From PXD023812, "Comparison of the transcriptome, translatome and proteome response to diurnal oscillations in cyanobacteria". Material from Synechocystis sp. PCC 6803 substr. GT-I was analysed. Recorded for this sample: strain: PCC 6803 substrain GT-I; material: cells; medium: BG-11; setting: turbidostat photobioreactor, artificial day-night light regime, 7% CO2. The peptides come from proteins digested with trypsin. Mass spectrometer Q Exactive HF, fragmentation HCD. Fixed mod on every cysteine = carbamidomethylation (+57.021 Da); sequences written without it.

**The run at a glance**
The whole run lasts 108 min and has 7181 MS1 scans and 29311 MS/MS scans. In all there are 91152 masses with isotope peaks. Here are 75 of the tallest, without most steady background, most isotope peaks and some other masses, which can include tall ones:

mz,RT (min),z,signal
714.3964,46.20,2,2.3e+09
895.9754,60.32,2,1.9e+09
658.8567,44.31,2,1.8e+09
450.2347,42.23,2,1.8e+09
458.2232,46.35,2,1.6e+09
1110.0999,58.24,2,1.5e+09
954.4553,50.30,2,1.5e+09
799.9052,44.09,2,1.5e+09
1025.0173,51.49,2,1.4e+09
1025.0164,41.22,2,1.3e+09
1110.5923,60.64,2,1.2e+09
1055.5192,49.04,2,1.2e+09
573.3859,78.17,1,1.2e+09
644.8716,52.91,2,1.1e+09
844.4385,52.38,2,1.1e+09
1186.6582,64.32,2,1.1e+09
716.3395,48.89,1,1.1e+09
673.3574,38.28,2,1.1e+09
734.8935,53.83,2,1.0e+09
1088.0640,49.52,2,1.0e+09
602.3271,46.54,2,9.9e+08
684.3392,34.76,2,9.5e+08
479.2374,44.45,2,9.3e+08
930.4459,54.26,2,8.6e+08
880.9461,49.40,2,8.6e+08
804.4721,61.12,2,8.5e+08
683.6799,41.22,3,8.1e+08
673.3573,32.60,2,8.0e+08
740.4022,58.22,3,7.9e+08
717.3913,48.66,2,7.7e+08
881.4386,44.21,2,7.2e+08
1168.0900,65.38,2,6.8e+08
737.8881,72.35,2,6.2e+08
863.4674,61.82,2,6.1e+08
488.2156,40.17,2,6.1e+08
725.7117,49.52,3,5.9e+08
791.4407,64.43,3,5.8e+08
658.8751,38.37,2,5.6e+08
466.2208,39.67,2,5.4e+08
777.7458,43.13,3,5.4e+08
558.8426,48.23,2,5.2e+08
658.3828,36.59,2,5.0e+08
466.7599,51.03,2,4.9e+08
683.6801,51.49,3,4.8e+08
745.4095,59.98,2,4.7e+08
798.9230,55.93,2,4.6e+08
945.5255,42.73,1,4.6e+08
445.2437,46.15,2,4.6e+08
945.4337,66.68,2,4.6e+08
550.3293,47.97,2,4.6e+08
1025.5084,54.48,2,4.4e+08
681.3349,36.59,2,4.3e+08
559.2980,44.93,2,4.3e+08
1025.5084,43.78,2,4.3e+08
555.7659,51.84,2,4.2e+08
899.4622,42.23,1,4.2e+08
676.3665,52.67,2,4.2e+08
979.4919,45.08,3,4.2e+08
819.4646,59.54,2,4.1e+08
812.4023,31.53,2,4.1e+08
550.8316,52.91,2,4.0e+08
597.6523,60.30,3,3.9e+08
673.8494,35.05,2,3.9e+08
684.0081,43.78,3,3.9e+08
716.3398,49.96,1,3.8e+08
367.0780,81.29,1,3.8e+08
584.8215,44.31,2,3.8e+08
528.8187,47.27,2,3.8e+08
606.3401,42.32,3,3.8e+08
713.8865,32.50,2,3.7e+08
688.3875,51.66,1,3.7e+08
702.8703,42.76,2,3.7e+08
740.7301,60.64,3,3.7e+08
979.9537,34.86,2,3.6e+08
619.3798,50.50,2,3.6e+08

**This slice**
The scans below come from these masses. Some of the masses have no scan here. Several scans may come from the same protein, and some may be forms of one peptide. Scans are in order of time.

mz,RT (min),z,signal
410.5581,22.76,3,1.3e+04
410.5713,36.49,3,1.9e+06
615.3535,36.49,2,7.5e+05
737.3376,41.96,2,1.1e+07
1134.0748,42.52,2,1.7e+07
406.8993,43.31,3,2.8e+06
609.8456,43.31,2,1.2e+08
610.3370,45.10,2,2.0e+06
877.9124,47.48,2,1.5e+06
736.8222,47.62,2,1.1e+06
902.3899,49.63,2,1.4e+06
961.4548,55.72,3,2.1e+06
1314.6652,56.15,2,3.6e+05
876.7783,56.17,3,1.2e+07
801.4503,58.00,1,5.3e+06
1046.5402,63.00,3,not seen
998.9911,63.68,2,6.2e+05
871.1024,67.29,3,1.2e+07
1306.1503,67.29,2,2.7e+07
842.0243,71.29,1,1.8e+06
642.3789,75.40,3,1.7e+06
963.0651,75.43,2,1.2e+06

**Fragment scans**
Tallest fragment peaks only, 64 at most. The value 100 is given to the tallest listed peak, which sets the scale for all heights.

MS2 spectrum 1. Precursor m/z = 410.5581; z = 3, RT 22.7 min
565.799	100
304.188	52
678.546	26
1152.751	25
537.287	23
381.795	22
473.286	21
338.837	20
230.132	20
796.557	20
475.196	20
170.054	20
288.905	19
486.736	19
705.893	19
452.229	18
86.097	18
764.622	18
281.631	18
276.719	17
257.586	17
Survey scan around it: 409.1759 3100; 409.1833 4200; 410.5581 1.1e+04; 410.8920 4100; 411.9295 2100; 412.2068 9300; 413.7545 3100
Plausible peptides: {"VGSLREDIGQR": "90%"}
Ions assigned:
565.799,y10^2
537.287,y9^2
473.286,y4
86.097,Imm-L/I

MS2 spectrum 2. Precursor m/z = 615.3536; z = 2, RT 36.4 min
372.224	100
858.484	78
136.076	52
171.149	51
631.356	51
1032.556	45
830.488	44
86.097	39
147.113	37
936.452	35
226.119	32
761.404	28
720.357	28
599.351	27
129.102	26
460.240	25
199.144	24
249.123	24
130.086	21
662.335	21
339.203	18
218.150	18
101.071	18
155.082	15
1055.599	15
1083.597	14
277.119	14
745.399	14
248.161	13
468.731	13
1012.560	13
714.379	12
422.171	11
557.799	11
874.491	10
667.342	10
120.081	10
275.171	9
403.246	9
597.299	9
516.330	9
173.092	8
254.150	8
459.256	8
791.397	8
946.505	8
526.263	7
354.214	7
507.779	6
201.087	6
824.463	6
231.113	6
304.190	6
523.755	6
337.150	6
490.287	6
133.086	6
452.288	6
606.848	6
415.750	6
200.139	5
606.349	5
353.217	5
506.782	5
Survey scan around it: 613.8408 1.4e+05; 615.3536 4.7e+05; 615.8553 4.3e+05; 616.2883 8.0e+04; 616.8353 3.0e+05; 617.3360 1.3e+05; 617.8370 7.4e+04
Plausible peptides: {"VFRLN(deam)GGLPGAK": "99%"}
Ions assigned:
372.224,y4
858.484,b8
631.356,b5
830.488,a8
86.097,Imm-L/I
147.113,y1
226.119,internal PGA
599.351,y7
129.102,y1-H2O
130.086,y1-NH3
339.203,internal LPGA
218.150,y2
1055.599,a11
1083.597,b11
745.399,b7
1012.560,b10
714.379,y8
120.081,Imm-F
275.171,y3
403.246,b3
516.330,b4
354.214,y4-H2O
606.848,precursor-H2O^2+i
200.139,y2-H2O
606.349,precursor-H2O^2
506.782,b10^2

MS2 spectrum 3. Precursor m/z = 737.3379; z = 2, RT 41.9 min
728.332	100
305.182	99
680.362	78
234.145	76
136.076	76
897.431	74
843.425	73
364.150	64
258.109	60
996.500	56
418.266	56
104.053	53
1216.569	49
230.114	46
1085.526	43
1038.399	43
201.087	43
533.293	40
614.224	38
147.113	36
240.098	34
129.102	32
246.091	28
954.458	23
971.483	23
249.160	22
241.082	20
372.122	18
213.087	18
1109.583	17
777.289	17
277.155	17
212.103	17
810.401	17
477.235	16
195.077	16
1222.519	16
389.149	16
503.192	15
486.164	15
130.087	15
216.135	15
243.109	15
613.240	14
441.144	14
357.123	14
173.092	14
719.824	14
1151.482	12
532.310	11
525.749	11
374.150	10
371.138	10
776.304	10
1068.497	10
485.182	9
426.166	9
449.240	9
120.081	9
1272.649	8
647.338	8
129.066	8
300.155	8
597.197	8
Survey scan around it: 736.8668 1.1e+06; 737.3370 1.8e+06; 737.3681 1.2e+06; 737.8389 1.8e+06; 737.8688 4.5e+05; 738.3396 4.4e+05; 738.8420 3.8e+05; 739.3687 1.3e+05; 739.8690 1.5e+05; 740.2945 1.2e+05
Plausible peptides: {"QEMNQYFDIASK": "99%"}
Ions assigned:
728.332,precursor-H2O^2
305.182,y3
680.362,y6
234.145,y2
136.076,Imm-Y
843.425,y7
258.109,b2
418.266,y4
104.053,Imm-M
1216.569,y10
230.114,a2
1085.526,y9
1038.399,b8-H2O
533.293,y5
614.224,b5-NH3
147.113,y1
240.098,b2-H2O
129.102,y1-H2O
246.091,internal MN
954.458,y8-NH3
971.483,y8
241.082,b2-NH3
372.122,b3-NH3
777.289,b6-NH3
477.235,y8-H2O^2
1222.519,b10-H2O
389.149,b3
503.192,b4
486.164,b4-NH3
130.087,y1-NH3
216.135,y2-H2O
243.109,internal NQ
613.240,b5-H2O
1151.482,b9-H2O
374.150,internal MNQ
371.138,b3-H2O
776.304,b6-H2O
1068.497,y9-NH3
485.182,b4-H2O
426.166,internal YFD
120.081,Imm-F
300.155,internal DIA
Another precursor seems to contribute: AEYLVSYDNLSAK, 2+, precursor 736.87. Ions: b2 201.087, b3 364.150, y5 532.310, y6 647.338, y7 810.401, y8 897.431, y9 996.500, y10 1109.583, y11 1272.649

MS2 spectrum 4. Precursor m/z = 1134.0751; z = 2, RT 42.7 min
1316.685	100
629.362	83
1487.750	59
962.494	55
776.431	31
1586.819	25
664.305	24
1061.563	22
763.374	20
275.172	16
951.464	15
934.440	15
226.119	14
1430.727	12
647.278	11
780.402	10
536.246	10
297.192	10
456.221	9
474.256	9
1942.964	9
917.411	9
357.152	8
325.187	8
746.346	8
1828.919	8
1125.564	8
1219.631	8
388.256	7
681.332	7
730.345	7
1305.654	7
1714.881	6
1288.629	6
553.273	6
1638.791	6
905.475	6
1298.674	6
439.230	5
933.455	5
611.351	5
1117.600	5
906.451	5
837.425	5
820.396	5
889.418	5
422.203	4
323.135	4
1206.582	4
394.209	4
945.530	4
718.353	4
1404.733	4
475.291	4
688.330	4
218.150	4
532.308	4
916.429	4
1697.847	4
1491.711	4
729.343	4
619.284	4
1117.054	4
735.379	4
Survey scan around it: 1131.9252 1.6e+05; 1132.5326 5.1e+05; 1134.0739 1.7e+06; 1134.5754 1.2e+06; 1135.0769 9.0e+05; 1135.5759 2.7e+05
Plausible peptides: {"GPAVNNQVGNPSAVGEFPGSLGAK": "99%"}
Ions assigned:
1316.685,y14
629.362,y7
1487.750,y16
962.494,y10
776.431,y8
1586.819,y17
664.305,b7-NH3
1061.563,y11
763.374,b8-NH3
275.172,y3
951.464,b10
934.440,b10-NH3
226.119,b3
1430.727,y15
780.402,b8
536.246,b6-NH3
297.192,a4
456.221,internal VNNQ
1942.964,y20
357.152,internal NNQ
325.187,b4
1828.919,y19
1125.564,precursor-NH3^2
1219.631,y13
388.256,y4
681.332,b7
1305.654,b14
1714.881,y18
1288.629,b14-NH3
553.273,b6
1638.791,b17
905.475,y9
1298.674,y14-H2O
439.230,b5
933.455,b10-H2O
611.351,y7-H2O
906.451,y19-NH3^2
837.425,b9
820.396,b9-NH3
422.203,b5-NH3
1206.582,b13
475.291,y5
218.150,y2
532.308,y6
1697.847,y18-NH3
1491.711,b16
735.379,y16-H2O^2

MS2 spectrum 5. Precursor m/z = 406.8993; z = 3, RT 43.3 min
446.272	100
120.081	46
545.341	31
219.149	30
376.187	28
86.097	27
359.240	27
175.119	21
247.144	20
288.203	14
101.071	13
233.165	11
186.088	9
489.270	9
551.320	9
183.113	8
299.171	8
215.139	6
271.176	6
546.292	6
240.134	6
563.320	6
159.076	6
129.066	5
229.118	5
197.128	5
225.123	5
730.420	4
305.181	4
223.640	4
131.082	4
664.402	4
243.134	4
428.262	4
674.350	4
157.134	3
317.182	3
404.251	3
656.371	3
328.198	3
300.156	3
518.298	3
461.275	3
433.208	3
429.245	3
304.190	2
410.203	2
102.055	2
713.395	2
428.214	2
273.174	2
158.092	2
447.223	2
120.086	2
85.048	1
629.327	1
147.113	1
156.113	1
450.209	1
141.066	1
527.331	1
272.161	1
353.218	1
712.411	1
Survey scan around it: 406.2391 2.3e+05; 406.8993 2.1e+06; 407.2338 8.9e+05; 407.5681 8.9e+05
Plausible peptides: {"FVELGQVSAIR": "99%"}
Ions assigned:
446.272,y4
120.081,Imm-F
545.341,y5
219.149,a2
376.187,b3
86.097,Imm-L/I
359.240,y3
175.119,y1
247.144,b2
288.203,y2
101.071,Imm-Q
186.088,internal GQ
489.270,b4
299.171,internal LGQ
215.139,internal EL-CO
271.176,y2-NH3
546.292,b5
159.076,internal SA
229.118,internal VE
225.123,internal EL-H2O
730.420,y7
223.640,y4^2
131.082,internal SA-CO
243.134,internal EL
428.262,y4-H2O
674.350,b6
656.371,y6-NH3
328.198,y6-H2O^2
300.156,internal ELG
518.298,a5
461.275,a4
429.245,y4-NH3
102.055,Imm-E
713.395,y7-NH3
428.214,internal ELGQ
273.174,y5^2
158.092,y1-NH3
141.066,internal SA-H2O
527.331,y5-H2O
272.161,internal SAI
712.411,y7-H2O

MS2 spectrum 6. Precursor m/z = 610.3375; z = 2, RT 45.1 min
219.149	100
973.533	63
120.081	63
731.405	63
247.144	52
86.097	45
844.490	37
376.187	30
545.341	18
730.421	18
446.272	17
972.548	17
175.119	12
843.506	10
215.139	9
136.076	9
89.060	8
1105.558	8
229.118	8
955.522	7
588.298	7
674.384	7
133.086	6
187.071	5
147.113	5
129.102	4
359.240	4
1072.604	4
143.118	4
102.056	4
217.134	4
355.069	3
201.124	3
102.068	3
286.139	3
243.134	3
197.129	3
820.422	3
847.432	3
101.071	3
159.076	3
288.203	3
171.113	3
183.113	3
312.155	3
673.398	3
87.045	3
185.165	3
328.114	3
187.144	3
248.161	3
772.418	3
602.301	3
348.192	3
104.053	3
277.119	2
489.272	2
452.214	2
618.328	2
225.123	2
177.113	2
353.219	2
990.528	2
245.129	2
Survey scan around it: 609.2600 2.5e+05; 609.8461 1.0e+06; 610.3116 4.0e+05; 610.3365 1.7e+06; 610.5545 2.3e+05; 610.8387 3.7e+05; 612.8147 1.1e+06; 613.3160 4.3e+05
Relative to scan 5, the neutral mass is about 0.98 Da heavier. Recurring here: that scan's b2, b3, b4, y1, y2, y3, y4 and y5. Shifted by that mass: scan 5's y7 to 731.405.
Plausible peptides: {"FVELGQ(deam)VSAIR": "99%"}
Ions assigned:
219.149,a2
973.533,y9
120.081,Imm-F
731.405,y7
247.144,b2
86.097,Imm-L/I
844.490,y8
376.187,b3
545.341,y5
446.272,y4
175.119,y1
215.139,internal EL-CO
229.118,internal VE
955.522,y9-H2O
674.384,y6
187.071,internal GQ(deam)
359.240,y3
1072.604,y10
143.118,internal LG-CO
102.056,Imm-E
201.124,internal VE-CO
286.139,internal GQ(deam)V
243.134,internal EL
159.076,internal SA
288.203,y2
171.113,internal LG
348.192,a3
489.272,b4
225.123,internal EL-H2O

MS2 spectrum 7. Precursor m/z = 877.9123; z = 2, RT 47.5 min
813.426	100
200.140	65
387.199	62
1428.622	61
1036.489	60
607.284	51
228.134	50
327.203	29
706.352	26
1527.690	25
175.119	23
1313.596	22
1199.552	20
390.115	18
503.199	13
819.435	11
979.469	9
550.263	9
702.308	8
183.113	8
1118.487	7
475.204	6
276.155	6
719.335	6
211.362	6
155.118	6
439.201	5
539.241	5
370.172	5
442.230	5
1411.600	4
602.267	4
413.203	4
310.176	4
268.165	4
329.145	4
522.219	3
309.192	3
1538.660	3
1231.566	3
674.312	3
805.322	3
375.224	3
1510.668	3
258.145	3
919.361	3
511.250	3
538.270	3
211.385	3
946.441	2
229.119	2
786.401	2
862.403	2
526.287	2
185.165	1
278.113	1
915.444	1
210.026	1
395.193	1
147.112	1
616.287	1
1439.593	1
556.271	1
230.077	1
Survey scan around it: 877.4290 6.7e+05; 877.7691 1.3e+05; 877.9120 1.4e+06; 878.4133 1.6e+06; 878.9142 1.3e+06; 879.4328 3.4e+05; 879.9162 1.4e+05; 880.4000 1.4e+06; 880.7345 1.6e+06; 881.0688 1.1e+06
Plausible peptides: {"NLVDNYGCIVGYPDR": "99%"}
Ions assigned:
200.140,a2
387.199,y3
1428.622,y12
1036.489,y9
607.284,y5
228.134,b2
327.203,b3
706.352,y6
1527.690,y13
175.119,y1
1313.596,y11
1199.552,y10
819.435,y7
979.469,y8
550.263,y4
702.308,b6-NH3
719.335,b6
539.241,b5-NH3
370.172,y3-NH3
442.230,b4
1411.600,y12-NH3
310.176,b3-NH3
329.145,internal VDN
309.192,b3-H2O
1510.668,y13-NH3
919.361,b8-NH3
278.113,internal NY
556.271,b5
230.077,internal DN

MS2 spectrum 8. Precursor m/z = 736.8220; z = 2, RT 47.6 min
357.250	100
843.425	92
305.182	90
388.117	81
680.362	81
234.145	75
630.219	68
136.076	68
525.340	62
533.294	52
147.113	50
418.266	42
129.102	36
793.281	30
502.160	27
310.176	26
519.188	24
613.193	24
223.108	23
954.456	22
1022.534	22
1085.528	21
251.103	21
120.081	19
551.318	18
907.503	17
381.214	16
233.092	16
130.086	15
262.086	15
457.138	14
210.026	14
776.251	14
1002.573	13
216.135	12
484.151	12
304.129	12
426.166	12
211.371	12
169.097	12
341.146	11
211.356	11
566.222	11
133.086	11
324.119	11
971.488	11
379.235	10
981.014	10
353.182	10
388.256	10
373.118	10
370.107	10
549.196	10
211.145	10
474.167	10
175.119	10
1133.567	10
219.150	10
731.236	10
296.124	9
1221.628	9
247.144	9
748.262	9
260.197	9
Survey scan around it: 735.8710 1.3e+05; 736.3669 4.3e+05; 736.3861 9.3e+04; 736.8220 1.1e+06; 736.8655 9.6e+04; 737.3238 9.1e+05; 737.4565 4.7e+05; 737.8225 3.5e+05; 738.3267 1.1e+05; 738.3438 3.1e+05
Relative to scan 3, this peptide measures about 1.03 Da lighter. Shared peaks include scan 3's y2, y3, y4, y5, y6, y7, y8 and y9. Moved by the same mass: scan 3's b3 to 388.117, b4 to 502.160.
Plausible peptides: {"(pyro)-QEM(ox)NQYFDIASK": "99%"}
Ions assigned:
843.425,y7
305.182,y3
388.117,b3
680.362,y6
234.145,y2
630.219,b5
136.076,Imm-Y
533.294,y5
147.113,y1
418.266,y4
129.102,y1-H2O
793.281,b6
502.160,b4
519.188,internal EM(ox)NQ
613.193,b5-NH3
954.456,y8-NH3
1085.528,y9
120.081,Imm-F
130.086,y1-NH3
262.086,internal M(ox)N
776.251,b6-NH3
216.135,y2-H2O
484.151,b4-H2O
426.166,internal YFD
566.222,b5-CH4SO
324.119,b3-CH4SO
971.488,y8
370.107,b3-H2O
474.167,a4

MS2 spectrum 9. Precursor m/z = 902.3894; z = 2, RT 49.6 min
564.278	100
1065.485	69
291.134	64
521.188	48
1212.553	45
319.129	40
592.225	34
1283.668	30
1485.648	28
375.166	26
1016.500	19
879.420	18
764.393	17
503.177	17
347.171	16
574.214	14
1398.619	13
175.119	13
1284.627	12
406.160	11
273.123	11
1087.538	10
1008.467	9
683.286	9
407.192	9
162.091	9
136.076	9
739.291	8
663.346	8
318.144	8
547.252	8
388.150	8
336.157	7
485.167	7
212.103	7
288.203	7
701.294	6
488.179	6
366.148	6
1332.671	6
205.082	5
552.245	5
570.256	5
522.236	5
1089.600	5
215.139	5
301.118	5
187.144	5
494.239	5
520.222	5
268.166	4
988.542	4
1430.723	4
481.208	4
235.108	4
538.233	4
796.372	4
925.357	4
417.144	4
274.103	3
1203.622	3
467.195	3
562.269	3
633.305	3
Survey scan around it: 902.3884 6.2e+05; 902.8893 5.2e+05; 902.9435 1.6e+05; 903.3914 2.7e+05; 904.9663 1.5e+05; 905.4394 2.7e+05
Plausible peptides: {"(+26)-EYSDAFGEDTVPYER": "85%", "other": "15%"}
Ions assigned:
564.278,y4
1065.485,y9
291.134,a2
521.188,b4
1212.553,y10
319.129,b2
592.225,b5
1485.648,y13
879.420,y7
764.393,y6
503.177,b4-H2O
574.214,b5-H2O
1398.619,y12
175.119,y1
406.160,b3
1008.467,y8
136.076,Imm-Y
739.291,b6
663.346,y5
547.252,y4-NH3
388.150,b3-H2O
301.118,b2-H2O
925.357,b8
274.103,internal SDA

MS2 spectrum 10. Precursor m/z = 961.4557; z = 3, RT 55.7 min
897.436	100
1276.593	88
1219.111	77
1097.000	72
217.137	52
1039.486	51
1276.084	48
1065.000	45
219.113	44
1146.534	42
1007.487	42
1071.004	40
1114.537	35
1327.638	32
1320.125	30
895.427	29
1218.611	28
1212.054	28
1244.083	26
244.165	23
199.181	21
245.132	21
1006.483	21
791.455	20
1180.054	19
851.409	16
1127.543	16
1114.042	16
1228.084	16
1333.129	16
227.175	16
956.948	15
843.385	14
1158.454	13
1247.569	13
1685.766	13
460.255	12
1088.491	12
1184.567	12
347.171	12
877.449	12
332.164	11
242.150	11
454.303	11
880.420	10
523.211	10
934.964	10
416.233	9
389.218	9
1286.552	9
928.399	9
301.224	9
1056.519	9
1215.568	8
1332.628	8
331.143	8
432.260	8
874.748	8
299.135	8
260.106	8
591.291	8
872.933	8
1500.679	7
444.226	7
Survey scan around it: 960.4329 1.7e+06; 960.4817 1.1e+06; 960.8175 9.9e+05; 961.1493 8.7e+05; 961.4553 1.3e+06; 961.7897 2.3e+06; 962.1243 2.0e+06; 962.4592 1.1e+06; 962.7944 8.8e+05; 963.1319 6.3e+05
Plausible peptides: {"AFIGAMVN(deam)GM(ox)EYLQTFGEDTVPYRR": "90%"}
Ions assigned:
1276.593,y22^2+i
1097.000,y18^2
1039.486,y17^2
1276.084,y22^2
1065.000,y18-CH4SO^2
219.113,b2
1146.534,y19^2
1007.487,y17-CH4SO^2
1114.537,y19-CH4SO^2
1212.054,y20^2
1244.083,y22-CH4SO^2
791.455,y6
1180.054,y20-CH4SO^2
1333.129,y23^2+i
1247.569,y21^2
460.255,b5
1088.491,y18-NH3^2
242.150,internal IGA
389.218,b4
1215.568,y21-CH4SO^2
1332.628,y23^2
432.260,a5
260.106,internal GAM
591.291,b6
872.933,y14^2

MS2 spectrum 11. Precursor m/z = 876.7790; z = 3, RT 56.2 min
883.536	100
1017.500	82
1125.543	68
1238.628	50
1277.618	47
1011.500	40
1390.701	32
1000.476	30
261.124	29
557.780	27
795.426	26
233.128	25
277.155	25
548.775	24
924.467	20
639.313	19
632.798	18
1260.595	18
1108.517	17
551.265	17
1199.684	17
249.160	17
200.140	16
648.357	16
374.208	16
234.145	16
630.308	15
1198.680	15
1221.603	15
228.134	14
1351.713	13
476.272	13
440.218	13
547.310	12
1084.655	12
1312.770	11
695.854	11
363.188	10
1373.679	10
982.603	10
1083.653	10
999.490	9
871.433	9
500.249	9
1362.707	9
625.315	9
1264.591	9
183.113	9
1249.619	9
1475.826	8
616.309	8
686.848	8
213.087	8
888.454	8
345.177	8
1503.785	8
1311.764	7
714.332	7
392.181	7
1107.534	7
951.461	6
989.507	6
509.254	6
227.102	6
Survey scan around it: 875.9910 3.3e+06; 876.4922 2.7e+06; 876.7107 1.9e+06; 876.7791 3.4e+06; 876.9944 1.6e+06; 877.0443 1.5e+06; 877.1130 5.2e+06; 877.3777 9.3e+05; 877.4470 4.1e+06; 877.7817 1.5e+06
Plausible peptides: {"QVFERDLEPYIINSEFTALESK": "99%"}
Ions assigned:
1017.500,b8
1125.543,y10
1238.628,y11
1277.618,b10
1011.500,y9
1390.701,b11
1000.476,b8-NH3
261.124,internal PY
557.780,b9^2
795.426,y7
233.128,internal PY-CO
548.775,b9-H2O^2
924.467,y8
639.313,b10^2
1260.595,b10-NH3
1108.517,y10-NH3
200.140,a2
648.357,y6
374.208,internal PYI
234.145,y2
630.308,b10-H2O^2
1221.603,y11-NH3
228.134,b2
1351.713,y12
476.272,y4
547.310,y5
695.854,b11^2
363.188,y3
1373.679,b11-NH3
999.490,b8-H2O
871.433,b7-NH3
500.249,b8-H2O^2
1362.707,a11
1249.619,a10
686.848,b11-H2O^2
888.454,b7
345.177,y3-H2O
1503.785,b12
1107.534,y10-H2O
989.507,a8
509.254,b8^2
227.102,internal EP
Another precursor seems to contribute: IYYLDTVPVATVQLR, 2+, precursor 875.99. Ions: b2 277.155, b3 440.218, y8 883.536, y9 982.603, y10 1083.653, y11 1198.680, y12 1311.764

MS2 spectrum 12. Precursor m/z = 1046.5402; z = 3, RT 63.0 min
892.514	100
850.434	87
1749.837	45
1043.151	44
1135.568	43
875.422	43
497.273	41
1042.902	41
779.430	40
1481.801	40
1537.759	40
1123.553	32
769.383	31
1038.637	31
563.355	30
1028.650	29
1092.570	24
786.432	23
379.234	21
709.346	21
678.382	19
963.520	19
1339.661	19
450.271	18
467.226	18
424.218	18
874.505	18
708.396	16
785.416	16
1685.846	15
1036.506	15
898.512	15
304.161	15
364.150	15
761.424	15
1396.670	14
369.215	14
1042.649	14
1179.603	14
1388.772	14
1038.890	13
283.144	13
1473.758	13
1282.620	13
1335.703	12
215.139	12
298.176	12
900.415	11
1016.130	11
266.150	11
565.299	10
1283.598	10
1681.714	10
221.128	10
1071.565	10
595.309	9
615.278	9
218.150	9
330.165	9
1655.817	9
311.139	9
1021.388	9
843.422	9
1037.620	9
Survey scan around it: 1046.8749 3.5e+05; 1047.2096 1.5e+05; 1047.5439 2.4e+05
Plausible peptides: {"TIDPPAIAIPSLAQPDPTGFGDIPTTM(ox)SVAK": "90%"}
Ions assigned:
892.514,b9
850.434,y8
1749.837,y17
1135.568,y11
875.422,y17^2
497.273,internal PSLAQ
779.430,b8
1537.759,y15
1123.553,y22^2
769.383,y15^2
563.355,internal PPAIAI
786.432,y8-CH4SO
379.234,internal PPAI
963.520,y9
1339.661,y13
450.271,internal PPAIA
874.505,b9-H2O
708.396,b7
1685.846,y17-CH4SO
761.424,b8-H2O
369.215,internal AIPS
1388.772,b14
1473.758,y15-CH4SO
215.139,b2
298.176,internal IPS
266.150,internal PPA
1071.565,y11-CH4SO
595.309,b6
615.278,internal PDPTGF
218.150,y2
330.165,b3
843.422,y17-CH4SO^2

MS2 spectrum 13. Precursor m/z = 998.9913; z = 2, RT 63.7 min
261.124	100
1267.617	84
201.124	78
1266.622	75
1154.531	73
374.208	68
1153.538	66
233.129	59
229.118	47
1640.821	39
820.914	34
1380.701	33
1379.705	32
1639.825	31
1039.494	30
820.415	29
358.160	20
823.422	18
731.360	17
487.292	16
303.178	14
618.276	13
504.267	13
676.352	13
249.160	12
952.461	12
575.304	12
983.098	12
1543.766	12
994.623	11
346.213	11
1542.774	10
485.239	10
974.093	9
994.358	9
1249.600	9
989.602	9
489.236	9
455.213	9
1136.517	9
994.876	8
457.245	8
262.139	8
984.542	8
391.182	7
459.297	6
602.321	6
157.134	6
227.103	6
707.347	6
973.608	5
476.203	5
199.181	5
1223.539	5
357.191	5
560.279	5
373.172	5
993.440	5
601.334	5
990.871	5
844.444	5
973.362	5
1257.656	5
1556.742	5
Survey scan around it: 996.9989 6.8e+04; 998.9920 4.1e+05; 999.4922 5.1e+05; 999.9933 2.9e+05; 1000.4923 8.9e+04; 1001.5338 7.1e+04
Plausible peptides: {"DLEPYIINSEFTALES(fo)K": "90%"}
Ions assigned:
261.124,internal PY
1267.617,y11+i
201.124,a2
1266.622,y11
374.208,internal PYI
1153.538,y10
233.129,internal PY-CO
229.118,b2
1640.821,y14+i
820.914,y14^2+i
1380.701,y12+i
1379.705,y12
1639.825,y14
1039.494,y9
820.415,y14^2
358.160,b3
823.422,y7
731.360,b6
487.292,internal PYII
618.276,b5
504.267,y4
676.352,y6
952.461,y8
575.304,y5
1543.766,y13+i
1542.774,y13
1249.600,y11-NH3
455.213,b4
1136.517,y10-NH3
262.139,y2
391.182,y3
227.103,internal EP
373.172,y3-H2O
601.334,internal PYIIN
844.444,b7

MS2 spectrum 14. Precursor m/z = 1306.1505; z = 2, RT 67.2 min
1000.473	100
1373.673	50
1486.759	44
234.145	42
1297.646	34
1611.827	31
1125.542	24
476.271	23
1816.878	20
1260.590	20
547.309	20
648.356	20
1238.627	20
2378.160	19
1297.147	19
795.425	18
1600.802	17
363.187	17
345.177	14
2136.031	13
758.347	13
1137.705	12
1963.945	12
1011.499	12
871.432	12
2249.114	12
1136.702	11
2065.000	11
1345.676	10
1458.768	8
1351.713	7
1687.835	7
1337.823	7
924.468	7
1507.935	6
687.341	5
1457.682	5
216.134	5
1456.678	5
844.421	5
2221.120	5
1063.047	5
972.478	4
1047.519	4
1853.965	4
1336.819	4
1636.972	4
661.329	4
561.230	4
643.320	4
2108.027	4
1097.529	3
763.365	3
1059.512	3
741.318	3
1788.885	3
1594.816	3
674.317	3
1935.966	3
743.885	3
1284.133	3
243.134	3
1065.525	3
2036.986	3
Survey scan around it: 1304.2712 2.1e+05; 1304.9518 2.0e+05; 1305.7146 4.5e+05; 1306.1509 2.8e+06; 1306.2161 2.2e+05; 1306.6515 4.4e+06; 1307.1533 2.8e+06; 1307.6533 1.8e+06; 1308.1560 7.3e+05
Relative to scan 11, this peptide measures about 17.03 Da lighter. The peaks in common include scan 11's y5, y6, y7, y8, y9, y10, y11 and y12. Shifted by that mass, divided by the ion's charge: that scan's b7 to 871.432, b8 to 1000.473, b10 to 1260.590, b11 to 1373.673, b11^2 to 687.341.
Plausible peptides: {"(pyro)-QVFERDLEPYIINSEFTALESK": "99%"}
Ions assigned:
1000.473,b8
1373.673,b11
1486.759,b12
234.145,y2
1297.646,precursor-NH3^2
1611.827,y14
1125.542,y10
476.271,y4
1816.878,b15
1260.590,b10
547.309,y5
648.356,y6
1238.627,y11
2378.160,b20
1297.147,precursor-H2O^2
795.425,y7
1600.802,b13
363.187,y3
345.177,y3-H2O
2136.031,b18
758.347,b6
1963.945,b16
1011.499,y9
871.432,b7
2249.114,b19
2065.000,b17
1345.676,a11
1458.768,a12
1351.713,y12
1687.835,b14
924.468,y8
687.341,b11^2
216.134,y2-H2O
844.421,b14^2
2221.120,a19
1063.047,y18^2
972.478,a8
1853.965,y16
643.320,b5
2108.027,a18
1097.529,b9
1059.512,b18-H2O^2
741.318,b6-NH3
1788.885,a15
743.885,b12^2
243.134,internal LE
2036.986,a17

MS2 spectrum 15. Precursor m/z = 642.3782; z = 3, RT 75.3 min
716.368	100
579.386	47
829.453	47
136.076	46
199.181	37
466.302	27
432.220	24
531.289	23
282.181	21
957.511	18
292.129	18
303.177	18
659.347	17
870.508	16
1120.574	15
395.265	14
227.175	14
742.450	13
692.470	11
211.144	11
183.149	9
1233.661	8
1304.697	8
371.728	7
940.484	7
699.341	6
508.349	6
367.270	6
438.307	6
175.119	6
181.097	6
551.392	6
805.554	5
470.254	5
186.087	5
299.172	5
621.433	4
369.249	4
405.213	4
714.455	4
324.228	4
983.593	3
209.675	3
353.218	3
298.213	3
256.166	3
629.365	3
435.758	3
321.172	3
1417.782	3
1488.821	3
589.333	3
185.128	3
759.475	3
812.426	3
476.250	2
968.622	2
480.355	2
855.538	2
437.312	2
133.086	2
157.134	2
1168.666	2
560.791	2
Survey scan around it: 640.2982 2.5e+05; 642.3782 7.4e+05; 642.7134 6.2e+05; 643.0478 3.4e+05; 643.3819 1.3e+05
Plausible peptides: {"LLPLALALYQLGQVEGAR": "99%"}
Ions assigned:
716.368,y7
579.386,internal PLALAL
829.453,y8
136.076,Imm-Y
199.181,a2
466.302,internal PLALA
432.220,y4
531.289,y5
282.181,internal PLA
957.511,y9
292.129,internal YQ
303.177,y3
659.347,y6
1120.574,y10
395.265,internal LPLA
227.175,b2
692.470,b7
211.144,internal LP
183.149,internal LP-CO
1233.661,y11
1304.697,y12
940.484,y9-NH3
699.341,y7-NH3
508.349,b5
175.119,y1
805.554,b8
470.254,y9-H2O^2
186.087,internal GQ
299.172,internal QLG
621.433,b6
369.249,internal LALA
405.213,internal LYQ
324.228,b3
298.213,internal LAL
256.166,internal ALA
321.172,y6-H2O^2
1417.782,y13
1488.821,y14
185.128,internal LA
812.426,y8-NH3
476.250,internal ALYQ
968.622,b9
480.355,a5
437.312,b4
157.134,internal LA-CO
560.791,y10^2

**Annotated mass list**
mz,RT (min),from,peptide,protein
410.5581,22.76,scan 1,VGSLREDIGQR,apcE
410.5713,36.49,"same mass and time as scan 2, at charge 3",VFRLN(deam)GGLPGAK,apcE
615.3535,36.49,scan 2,VFRLN(deam)GGLPGAK,apcE
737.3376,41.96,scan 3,QEMNQYFDIASK,apcE
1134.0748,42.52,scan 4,GPAVNNQVGNPSAVGEFPGSLGAK,apcE
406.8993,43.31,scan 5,FVELGQVSAIR,apcE
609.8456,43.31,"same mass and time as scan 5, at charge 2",FVELGQVSAIR,apcE
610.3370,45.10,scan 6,FVELGQ(deam)VSAIR,apcE
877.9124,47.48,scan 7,NLVDNYGCIVGYPDR,Slr1272 protein (P74184)
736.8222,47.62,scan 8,(pyro)-QEM(ox)NQYFDIASK,apcE
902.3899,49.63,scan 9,(+26)-EYSDAFGEDTVPYER,apcE
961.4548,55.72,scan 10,AFIGAMVN(deam)GM(ox)EYLQTFGEDTVPYRR,apcE
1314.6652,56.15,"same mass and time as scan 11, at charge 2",QVFERDLEPYIINSEFTALESK,apcE
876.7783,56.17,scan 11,QVFERDLEPYIINSEFTALESK,apcE
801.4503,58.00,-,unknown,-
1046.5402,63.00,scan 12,TIDPPAIAIPSLAQPDPTGFGDIPTTM(ox)SVAK,Slr1557 protein (P74588)
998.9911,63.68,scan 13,DLEPYIINSEFTALES(fo)K,apcE
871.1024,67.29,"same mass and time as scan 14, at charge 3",(pyro)-QVFERDLEPYIINSEFTALESK,apcE
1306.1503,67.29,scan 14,(pyro)-QVFERDLEPYIINSEFTALESK,apcE
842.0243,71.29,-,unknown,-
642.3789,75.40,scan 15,LLPLALALYQLGQVEGAR,Slr0038 protein (Q55457)
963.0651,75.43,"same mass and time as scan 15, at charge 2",LLPLALALYQLGQVEGAR,Slr0038 protein (Q55457)

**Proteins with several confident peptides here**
- Scans 1, 2, 3, 4, 5, 6, 8, 9, 10, 11, 13 and 14: 9 peptides of Phycobiliprotein ApcE (apcE, Q55544). These scans cover residues 488-523, 618-629, 644-658, 672-682, 691-701, 745-766 and 833-857 of its 896 residues.